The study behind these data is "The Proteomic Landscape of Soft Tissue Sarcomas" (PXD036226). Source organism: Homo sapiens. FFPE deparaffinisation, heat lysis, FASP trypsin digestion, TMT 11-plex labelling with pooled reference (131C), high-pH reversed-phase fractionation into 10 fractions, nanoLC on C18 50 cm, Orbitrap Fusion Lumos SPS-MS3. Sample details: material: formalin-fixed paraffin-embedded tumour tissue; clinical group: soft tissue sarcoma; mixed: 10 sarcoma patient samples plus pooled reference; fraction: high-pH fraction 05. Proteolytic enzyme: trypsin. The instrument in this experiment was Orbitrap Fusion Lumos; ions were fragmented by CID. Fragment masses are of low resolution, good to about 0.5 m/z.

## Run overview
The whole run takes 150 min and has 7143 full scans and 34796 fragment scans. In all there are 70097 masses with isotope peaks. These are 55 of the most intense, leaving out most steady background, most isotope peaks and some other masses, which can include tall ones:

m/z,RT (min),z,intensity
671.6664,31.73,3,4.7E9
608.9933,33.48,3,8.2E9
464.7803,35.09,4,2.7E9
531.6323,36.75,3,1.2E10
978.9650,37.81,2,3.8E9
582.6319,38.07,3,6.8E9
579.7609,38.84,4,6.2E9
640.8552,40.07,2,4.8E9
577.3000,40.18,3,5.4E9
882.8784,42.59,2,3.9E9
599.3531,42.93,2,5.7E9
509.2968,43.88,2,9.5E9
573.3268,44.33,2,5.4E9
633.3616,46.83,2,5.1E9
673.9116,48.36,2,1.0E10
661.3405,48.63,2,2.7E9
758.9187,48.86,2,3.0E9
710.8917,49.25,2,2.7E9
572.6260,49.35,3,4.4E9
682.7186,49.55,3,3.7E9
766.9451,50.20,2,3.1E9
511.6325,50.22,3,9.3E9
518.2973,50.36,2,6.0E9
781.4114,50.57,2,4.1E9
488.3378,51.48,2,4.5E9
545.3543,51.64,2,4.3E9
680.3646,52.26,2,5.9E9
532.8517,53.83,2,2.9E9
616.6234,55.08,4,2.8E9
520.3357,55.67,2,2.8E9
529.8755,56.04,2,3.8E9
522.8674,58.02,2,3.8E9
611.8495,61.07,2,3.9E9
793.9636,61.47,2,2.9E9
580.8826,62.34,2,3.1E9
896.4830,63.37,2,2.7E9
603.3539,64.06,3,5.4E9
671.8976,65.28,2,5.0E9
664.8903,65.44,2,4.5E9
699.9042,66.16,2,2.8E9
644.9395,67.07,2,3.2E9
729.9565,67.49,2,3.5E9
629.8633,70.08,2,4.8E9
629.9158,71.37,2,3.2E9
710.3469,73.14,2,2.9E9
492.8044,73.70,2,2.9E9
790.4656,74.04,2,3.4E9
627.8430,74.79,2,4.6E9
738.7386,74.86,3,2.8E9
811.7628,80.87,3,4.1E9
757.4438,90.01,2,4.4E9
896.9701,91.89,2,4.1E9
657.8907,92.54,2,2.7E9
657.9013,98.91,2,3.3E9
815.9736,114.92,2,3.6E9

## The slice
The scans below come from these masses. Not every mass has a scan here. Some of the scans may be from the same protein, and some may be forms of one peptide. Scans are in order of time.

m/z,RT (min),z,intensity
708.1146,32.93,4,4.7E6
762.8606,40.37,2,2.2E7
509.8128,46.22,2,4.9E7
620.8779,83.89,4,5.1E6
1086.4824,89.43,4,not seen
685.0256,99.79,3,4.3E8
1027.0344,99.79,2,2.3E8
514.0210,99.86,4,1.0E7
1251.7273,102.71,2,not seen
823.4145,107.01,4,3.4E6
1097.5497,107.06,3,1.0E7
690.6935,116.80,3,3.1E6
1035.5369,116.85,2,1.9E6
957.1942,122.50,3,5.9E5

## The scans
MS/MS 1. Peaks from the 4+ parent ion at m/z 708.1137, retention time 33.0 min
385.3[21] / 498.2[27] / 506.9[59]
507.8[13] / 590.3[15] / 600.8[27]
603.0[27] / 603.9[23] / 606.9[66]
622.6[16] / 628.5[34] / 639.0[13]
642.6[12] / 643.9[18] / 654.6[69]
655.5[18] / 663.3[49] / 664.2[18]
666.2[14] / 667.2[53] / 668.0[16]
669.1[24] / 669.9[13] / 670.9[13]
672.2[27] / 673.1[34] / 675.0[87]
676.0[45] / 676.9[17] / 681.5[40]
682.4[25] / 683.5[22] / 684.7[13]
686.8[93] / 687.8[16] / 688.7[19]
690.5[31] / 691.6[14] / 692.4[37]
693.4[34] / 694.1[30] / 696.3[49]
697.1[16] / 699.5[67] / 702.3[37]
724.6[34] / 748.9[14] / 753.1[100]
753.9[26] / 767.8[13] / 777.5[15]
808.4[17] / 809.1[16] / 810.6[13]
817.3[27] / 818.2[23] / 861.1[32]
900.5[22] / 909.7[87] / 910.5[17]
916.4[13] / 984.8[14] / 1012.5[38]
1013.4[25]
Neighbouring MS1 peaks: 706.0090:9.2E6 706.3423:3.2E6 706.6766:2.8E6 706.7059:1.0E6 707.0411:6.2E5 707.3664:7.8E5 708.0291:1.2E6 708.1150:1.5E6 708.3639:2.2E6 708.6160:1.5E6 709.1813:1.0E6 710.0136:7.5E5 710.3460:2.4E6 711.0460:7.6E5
Possible sequences:
1. (+229.16)-EAHSDENPSEGDGAVNK(+229.16)EEK(+229.16) (prob. 99%)
What each peak is: 603.0 y6^2 | 724.6 y9^2 | 753.1 y10^2 | 817.3 y11^2 | 861.1 y12^2 | 909.7 y13^2 | 606.9 y13^3 | 385.3 b5^2 | 1012.5 b7 | 506.9 b7^2 | 663.3 b10^2 | 1013.4 b7 isotope

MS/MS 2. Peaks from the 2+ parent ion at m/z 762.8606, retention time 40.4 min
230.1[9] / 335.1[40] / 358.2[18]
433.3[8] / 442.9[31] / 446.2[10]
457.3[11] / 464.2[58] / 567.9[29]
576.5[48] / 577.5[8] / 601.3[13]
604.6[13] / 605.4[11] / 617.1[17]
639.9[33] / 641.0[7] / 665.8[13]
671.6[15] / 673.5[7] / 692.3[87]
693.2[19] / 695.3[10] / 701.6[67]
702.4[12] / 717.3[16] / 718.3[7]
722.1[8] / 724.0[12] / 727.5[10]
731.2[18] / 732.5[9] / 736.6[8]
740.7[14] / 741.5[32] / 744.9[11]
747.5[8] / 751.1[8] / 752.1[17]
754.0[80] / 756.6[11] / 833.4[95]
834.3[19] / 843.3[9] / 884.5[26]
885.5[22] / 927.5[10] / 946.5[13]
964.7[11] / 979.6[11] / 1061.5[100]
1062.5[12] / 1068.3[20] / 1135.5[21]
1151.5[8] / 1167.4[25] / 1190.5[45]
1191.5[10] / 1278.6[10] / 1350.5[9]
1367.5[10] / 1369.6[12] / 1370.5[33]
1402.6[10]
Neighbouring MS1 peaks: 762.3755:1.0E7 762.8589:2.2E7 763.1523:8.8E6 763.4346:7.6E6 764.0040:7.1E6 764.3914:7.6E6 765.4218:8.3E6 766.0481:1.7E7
Possible sequences:
1. (+229.16)-QVC(+57.02)TDIDEC(+57.02)R (prob. 99%)
What each peak is: 335.1 y2 | 464.2 y3 | 692.3 y5 | 1068.3 y8 | 1167.4 y9 | 358.2 b1 | 457.3 b2 | 833.4 b5 | 946.5 b6 | 1061.5 b7 | 1190.5 b8 | 1350.5 b9 | 446.2 y3-18 | 754.0 prec-18^2 | 693.2 y5 isotope | 834.3 b5 isotope | 1062.5 b7 isotope | 1191.5 b8 isotope

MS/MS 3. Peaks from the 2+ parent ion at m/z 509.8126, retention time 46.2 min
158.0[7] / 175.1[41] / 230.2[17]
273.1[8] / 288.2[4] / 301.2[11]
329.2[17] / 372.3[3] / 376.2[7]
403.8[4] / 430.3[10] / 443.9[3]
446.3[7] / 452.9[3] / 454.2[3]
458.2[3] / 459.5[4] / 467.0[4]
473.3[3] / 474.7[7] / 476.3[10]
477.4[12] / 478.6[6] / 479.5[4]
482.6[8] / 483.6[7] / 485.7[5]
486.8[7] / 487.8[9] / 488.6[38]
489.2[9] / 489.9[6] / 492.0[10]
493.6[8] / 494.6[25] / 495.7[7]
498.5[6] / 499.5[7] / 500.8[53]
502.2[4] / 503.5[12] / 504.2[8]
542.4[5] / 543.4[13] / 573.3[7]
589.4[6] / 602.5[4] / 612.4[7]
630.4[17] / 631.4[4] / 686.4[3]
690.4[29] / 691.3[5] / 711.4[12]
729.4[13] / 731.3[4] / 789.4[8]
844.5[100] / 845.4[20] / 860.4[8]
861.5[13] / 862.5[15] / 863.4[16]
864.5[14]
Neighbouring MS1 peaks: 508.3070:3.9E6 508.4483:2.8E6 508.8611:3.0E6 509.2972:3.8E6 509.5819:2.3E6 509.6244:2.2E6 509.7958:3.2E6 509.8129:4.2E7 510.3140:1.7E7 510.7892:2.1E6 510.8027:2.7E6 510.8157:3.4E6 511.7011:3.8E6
Possible sequences:
1. (+229.16)-VTISVDR (prob. 99%)
What each peak is: 175.1 y1 | 476.3 y4 | 589.4 y5 | 690.4 y6 | 329.2 b1 | 430.3 b2 | 543.4 b3 | 630.4 b4 | 729.4 b5 | 844.5 b6 | 158.0 y1-17 | 273.1 y2-17 | 458.2 y4-18 | 612.4 b4-18 | 711.4 b5-18 | 301.2 a1 | 500.8 prec-18^2 | 631.4 b4 isotope | 691.3 y6 isotope | 845.4 b6 isotope

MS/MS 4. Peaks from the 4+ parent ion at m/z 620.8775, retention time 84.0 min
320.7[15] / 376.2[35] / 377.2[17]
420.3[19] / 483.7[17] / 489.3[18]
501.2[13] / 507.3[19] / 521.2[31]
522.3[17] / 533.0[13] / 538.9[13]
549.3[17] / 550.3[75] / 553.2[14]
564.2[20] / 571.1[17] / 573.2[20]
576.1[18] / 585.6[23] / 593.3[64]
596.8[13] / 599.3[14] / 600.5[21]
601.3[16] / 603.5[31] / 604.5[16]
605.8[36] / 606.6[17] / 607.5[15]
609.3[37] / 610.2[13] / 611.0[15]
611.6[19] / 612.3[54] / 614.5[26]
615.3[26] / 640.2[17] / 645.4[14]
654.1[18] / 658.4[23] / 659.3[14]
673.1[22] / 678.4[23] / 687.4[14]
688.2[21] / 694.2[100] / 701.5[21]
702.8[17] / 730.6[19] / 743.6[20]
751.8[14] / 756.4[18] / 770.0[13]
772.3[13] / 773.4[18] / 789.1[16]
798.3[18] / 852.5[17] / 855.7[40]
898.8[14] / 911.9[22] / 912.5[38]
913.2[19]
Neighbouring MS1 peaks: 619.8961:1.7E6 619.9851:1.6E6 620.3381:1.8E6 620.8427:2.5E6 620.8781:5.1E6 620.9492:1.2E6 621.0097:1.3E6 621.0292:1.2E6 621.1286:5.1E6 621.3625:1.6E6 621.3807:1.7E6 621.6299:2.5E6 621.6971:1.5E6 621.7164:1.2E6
Possible sequences: no reliable match

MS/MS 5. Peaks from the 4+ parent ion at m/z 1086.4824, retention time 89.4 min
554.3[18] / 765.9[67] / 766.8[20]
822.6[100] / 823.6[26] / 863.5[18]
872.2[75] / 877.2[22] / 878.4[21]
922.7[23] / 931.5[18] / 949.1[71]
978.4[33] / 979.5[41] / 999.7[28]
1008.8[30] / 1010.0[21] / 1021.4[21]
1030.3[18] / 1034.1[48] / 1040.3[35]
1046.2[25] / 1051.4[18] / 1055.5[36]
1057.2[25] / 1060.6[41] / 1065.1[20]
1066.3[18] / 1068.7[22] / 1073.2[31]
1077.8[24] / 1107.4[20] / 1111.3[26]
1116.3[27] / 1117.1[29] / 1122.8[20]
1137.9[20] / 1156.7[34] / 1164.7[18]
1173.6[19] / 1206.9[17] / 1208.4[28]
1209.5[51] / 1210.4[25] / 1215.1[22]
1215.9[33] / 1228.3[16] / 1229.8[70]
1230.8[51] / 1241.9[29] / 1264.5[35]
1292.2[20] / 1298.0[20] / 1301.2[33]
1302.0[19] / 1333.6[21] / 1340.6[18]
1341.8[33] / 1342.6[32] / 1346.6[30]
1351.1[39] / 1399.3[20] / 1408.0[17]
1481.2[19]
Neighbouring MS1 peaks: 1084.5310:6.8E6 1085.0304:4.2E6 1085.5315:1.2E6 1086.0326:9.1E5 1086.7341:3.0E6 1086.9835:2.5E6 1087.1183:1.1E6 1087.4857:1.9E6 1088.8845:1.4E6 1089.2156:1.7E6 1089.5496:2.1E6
Possible sequences:
1. (+229.16)-C(+57.02)DPTEVELDNQIVTATQSNIC(+57.02)DEDSATETC(+57.02)YTYDR (prob. 90%)
What each peak is: 554.3 y4 | 877.2 y6 | 978.4 y7 | 1107.4 y8 | 1208.4 y9 | 863.5 y14^2 | 1057.2 y17^2 | 1164.7 y19^2 | 1215.1 y20^2 | 1301.2 y22^2 | 931.5 b6 | 1060.6 b7 | 1173.6 b8 | 1116.3 b18^2 | 1229.8 b20^2

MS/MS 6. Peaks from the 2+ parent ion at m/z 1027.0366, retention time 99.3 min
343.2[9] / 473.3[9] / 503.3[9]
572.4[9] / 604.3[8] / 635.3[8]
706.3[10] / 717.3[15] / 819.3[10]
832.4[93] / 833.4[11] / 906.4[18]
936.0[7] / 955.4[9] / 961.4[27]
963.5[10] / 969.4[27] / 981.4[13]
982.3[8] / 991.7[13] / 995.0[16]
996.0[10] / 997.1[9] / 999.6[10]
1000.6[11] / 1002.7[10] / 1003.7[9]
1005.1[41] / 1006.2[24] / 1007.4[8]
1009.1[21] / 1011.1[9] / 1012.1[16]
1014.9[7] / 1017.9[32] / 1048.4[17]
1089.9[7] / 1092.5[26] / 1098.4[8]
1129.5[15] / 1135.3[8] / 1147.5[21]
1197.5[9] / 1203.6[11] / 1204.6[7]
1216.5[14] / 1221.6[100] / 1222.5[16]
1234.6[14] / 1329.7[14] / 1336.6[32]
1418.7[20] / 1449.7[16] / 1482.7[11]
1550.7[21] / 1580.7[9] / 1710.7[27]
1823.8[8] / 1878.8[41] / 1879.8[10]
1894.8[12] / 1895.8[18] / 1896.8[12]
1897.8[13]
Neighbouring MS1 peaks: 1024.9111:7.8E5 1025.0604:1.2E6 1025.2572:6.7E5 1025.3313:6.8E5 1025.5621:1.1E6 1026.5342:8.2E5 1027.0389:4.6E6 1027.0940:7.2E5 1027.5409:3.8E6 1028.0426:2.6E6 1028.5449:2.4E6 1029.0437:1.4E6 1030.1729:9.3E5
Possible sequences:
1. (+229.16)-LC(+57.02)TLDESVSLATMIDR (prob. 99%)
What each peak is: 635.3 y5 | 706.3 y6 | 819.3 y7 | 906.4 y8 | 1092.5 y10 | 1221.6 y11 | 1336.6 y12 | 1449.7 y13 | 1550.7 y14 | 1710.7 y15 | 343.2 b1 | 503.3 b2 | 604.3 b3 | 717.3 b4 | 832.4 b5 | 961.4 b6 | 1048.4 b7 | 1147.5 b8 | 1234.6 b9 | 1418.7 b11 | 1878.8 b15 | 1203.6 y11-18 | 1129.5 b8-18 | 1216.5 b9-18 | 1329.7 b10-18 | 1017.9 prec-18^2 | 833.4 b5 isotope | 1222.5 y11 isotope | 1879.8 b15 isotope

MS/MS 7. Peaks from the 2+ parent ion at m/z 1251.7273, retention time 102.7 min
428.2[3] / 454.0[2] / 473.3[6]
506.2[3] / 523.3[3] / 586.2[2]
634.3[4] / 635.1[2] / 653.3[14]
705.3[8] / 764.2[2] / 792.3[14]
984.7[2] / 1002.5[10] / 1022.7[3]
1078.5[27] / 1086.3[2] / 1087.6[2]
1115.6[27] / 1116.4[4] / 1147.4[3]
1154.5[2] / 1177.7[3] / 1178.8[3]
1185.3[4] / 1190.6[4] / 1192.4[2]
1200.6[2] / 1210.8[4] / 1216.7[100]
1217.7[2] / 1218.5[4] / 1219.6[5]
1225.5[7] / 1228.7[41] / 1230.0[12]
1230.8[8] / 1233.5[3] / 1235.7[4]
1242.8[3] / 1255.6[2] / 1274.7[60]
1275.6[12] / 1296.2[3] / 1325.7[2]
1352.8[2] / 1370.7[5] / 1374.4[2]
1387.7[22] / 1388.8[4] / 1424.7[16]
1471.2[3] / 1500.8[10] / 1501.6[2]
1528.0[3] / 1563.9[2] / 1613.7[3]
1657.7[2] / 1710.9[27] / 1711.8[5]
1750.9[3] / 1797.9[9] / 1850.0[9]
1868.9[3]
Possible sequences:
1. (+229.16)-EFQASPLLLPVPTQVPQPVGR (prob. 99%)
What each peak is: 428.2 y4 | 653.3 y6 | 1078.5 y10 | 1177.7 y11 | 1274.7 y12 | 1387.7 y13 | 1500.8 y14 | 1710.9 y16 | 1797.9 y17 | 1868.9 y18 | 506.2 b2 | 634.3 b3 | 705.3 b4 | 792.3 b5 | 1002.5 b7 | 1115.6 b8 | 1228.7 b9 | 1325.7 b10 | 1424.7 b11 | 1750.9 b14 | 1850.0 b15 | 1370.7 y13-17 | 1087.6 a8 | 1200.6 a9 | 1242.8 prec-18^2 | 635.1 b3 isotope | 1116.4 b8 isotope | 1275.6 y12 isotope | 1388.8 y13 isotope | 1501.6 y14 isotope | 1711.8 y16 isotope

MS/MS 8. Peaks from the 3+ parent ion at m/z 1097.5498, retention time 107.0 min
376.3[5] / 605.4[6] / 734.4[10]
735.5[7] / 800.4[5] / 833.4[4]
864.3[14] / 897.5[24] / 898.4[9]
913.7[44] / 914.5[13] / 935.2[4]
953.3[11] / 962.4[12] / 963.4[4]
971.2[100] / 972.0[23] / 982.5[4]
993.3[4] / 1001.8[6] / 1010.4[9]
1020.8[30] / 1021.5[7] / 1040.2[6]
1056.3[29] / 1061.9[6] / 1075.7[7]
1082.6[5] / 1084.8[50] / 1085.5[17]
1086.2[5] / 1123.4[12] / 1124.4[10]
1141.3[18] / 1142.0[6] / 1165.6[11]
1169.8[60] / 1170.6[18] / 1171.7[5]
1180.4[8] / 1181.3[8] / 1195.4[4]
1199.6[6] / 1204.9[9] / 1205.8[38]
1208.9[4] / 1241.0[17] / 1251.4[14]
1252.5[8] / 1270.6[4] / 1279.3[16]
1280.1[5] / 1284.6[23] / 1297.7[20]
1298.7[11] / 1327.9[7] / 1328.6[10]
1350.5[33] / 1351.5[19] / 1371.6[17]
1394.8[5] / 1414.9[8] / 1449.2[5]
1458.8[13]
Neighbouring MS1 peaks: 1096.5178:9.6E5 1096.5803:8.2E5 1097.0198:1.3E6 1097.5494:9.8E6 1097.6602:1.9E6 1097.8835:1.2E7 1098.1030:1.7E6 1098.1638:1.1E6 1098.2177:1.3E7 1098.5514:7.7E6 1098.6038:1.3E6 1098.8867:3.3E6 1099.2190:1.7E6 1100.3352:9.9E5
Possible sequences:
1. (+42.01)-MDSSSSSSAAGLGAVDPQLQHFIEVETQK(+229.16) (prob. 99%)
What each peak is: 376.3 y1 | 605.4 y3 | 734.4 y4 | 833.4 y5 | 962.4 y6 | 913.7 y13^2 | 971.2 y14^2 | 1020.8 y15^2 | 1056.3 y16^2 | 1084.8 y17^2 | 1141.3 y18^2 | 1169.8 y19^2 | 1204.9 y20^2 | 1241.0 y21^2 | 1284.6 y22^2 | 1327.9 y23^2 | 1371.6 y24^2 | 1414.9 y25^2 | 953.3 b10 | 1010.4 b11 | 1123.4 b12 | 1180.4 b13 | 1251.4 b14 | 1350.5 b15 | 1279.3 b25^2 | 864.3 b9-18 | 935.2 b10-18 | 963.4 y6 isotope | 1124.4 b12 isotope | 1181.3 b13 isotope | 1252.5 b14 isotope | 1351.5 b15 isotope

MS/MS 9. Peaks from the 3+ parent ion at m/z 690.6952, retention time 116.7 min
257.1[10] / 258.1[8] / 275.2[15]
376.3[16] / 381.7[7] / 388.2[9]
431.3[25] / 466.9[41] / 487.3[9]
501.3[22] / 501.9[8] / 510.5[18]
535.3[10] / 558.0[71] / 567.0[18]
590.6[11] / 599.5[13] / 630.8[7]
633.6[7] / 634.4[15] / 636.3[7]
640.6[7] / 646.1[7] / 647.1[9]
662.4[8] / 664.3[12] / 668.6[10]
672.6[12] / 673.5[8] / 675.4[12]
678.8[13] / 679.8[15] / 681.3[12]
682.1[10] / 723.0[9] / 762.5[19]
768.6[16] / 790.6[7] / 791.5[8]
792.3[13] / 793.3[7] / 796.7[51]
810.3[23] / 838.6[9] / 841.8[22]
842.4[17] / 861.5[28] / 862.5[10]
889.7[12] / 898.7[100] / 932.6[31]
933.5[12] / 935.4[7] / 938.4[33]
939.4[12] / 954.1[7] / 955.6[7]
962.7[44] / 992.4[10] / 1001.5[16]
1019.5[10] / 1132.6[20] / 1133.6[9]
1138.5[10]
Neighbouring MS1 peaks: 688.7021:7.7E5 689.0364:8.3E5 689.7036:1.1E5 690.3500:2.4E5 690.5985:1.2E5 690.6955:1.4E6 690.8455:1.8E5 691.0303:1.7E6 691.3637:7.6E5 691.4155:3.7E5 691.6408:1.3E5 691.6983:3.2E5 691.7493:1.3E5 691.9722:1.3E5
Possible sequences:
1. (+229.16)-GSLFQVASLQDC(+57.02)FLQQ (prob. 99%)
What each peak is: 275.2 y2 | 388.2 y3 | 535.3 y4 | 810.3 y6 | 938.4 y7 | 1138.5 y9 | 487.3 b3 | 634.4 b4 | 762.5 b5 | 381.7 b5^2 | 861.5 b6 | 932.6 b7 | 466.9 b7^2 | 1019.5 b8 | 510.5 b8^2 | 1132.6 b9 | 567.0 b9^2 | 630.8 b10^2 | 768.6 b12^2 | 841.8 b13^2 | 898.7 b14^2 | 962.7 b15^2 | 257.1 y2-18 | 792.3 y6-18 | 1001.5 b8-18 | 501.3 b8-18^2 | 558.0 b9-18^2 | 889.7 b14-18^2 | 862.5 b6 isotope | 933.5 b7 isotope | 939.4 y7 isotope | 1133.6 b9 isotope

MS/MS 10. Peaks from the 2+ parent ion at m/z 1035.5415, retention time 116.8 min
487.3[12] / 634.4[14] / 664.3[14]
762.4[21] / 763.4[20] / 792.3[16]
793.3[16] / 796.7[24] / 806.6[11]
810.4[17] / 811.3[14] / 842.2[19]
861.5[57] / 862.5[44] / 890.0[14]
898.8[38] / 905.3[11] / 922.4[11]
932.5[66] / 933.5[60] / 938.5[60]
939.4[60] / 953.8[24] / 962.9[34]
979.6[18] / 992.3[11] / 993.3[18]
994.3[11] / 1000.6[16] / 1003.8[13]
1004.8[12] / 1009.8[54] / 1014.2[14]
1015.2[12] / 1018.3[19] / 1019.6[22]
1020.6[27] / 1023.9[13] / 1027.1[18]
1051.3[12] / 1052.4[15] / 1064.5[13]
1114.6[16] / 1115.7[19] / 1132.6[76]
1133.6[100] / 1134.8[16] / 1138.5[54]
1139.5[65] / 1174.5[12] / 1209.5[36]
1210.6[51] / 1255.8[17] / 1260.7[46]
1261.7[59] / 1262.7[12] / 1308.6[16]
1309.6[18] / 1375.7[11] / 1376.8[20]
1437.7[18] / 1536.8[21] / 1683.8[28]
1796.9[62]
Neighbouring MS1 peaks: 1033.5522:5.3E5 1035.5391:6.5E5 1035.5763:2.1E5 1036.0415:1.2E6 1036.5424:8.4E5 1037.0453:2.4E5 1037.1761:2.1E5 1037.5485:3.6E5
Same neutral mass as scan 9, in a different charge state and at about the same time. Recurring here: that scan's b5, b6, b7, b8, b9, y6, y7 and y9.
Possible sequences:
1. (+229.16)-GSLFQVASLQDC(+57.02)FLQQ (prob. 99%)
What each peak is: 810.4 y6 | 938.5 y7 | 1138.5 y9 | 1209.5 y10 | 1308.6 y11 | 487.3 b3 | 634.4 b4 | 762.4 b5 | 861.5 b6 | 932.5 b7 | 1019.6 b8 | 1132.6 b9 | 1260.7 b10 | 1375.7 b11 | 792.3 y6-18 | 793.3 y6-17 | 1114.6 b9-18 | 1115.7 b9-17

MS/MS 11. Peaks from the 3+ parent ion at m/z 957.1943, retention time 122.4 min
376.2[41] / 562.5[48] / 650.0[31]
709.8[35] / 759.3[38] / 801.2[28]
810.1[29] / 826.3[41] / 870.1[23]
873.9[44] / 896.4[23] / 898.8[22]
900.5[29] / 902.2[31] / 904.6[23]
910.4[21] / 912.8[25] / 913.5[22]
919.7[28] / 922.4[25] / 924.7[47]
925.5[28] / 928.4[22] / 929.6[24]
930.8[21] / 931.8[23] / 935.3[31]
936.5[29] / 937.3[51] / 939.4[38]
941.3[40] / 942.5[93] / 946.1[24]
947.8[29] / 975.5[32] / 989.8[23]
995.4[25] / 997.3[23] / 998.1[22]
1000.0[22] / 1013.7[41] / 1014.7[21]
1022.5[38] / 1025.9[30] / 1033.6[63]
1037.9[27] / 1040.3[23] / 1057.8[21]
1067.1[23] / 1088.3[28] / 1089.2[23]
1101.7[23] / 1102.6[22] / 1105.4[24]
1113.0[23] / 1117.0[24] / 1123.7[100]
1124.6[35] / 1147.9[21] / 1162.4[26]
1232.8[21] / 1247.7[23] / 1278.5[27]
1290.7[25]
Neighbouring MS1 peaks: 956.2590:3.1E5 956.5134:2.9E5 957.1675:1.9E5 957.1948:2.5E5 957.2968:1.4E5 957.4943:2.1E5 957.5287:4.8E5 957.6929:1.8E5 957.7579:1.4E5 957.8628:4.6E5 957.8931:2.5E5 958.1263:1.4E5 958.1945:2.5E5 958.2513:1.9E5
Possible sequences:
1. (+229.16)-LLDFGSLSN(+0.98)LQVTQPTVGMN(+0.98)FK(+229.16) (prob. 75%)
2. (+229.16)-LLDFGSLSNLQ(+0.98)VTQPTVGMN(+0.98)FK(+229.16) (prob. 10%)
The fragments leave the site open.
What each peak is, taking the likeliest candidate: 376.2 y1 | 826.3 y5 | 925.5 y6 | 1123.7 y8 | 562.5 y8^2 | 904.6 y14^2 | 947.8 y15^2 | 975.5 b7 | 1290.7 b10 | 709.8 b11^2 | 759.3 b12^2 | 810.1 b13^2 | 873.9 b14^2 | 922.4 b15^2 | 1022.5 b17^2 | 1117.0 b19^2 | 1247.7 b21^2 | 1013.7 b17-18^2 | 1124.6 y8 isotope

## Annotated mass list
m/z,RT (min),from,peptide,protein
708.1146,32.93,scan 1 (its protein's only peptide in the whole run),(+229.16)-EAHSDENPSEGDGAVNK(+229.16)EEK(+229.16),ARHGEF12 (rests on one peptide)
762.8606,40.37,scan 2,(+229.16)-QVC(+57.02)TDIDEC(+57.02)R,THBS4
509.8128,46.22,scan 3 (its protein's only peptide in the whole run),(+229.16)-VTISVDR,IGHV4-30-2 (rests on one peptide)
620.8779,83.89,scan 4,unlabelled,-
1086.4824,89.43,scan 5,(+229.16)-C(+57.02)DPTEVELDNQIVTATQSNIC(+57.02)DEDSATETC(+57.02)YTYDR,JCHAIN
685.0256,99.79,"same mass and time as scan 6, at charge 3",(+229.16)-LC(+57.02)TLDESVSLATMIDR,NIF3L1
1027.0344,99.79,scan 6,(+229.16)-LC(+57.02)TLDESVSLATMIDR,NIF3L1
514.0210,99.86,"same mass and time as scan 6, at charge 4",(+229.16)-LC(+57.02)TLDESVSLATMIDR,NIF3L1
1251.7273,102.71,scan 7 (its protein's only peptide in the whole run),(+229.16)-EFQASPLLLPVPTQVPQPVGR,CCDC22 (rests on one peptide)
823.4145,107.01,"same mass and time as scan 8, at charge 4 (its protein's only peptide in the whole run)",(+42.01)-MDSSSSSSAAGLGAVDPQLQHFIEVETQK(+229.16),TIMM8A (rests on one peptide)
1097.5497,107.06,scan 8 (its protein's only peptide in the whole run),(+42.01)-MDSSSSSSAAGLGAVDPQLQHFIEVETQK(+229.16),TIMM8A (rests on one peptide)
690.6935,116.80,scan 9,(+229.16)-GSLFQVASLQDC(+57.02)FLQQ,THBS4
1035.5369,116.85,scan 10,(+229.16)-GSLFQVASLQDC(+57.02)FLQQ,THBS4
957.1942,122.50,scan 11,(+229.16)-LLDFGSLSN(+0.98)LQVTQPTVGMN(+0.98)FK(+229.16) (site uncertain),RPS17

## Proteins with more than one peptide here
- Scans 2, 9 and 10: 2 peptides of Thrombospondin-4 (THBS4, P35443). These scans cover residues 192-207 and 375-384 of its 961 residues.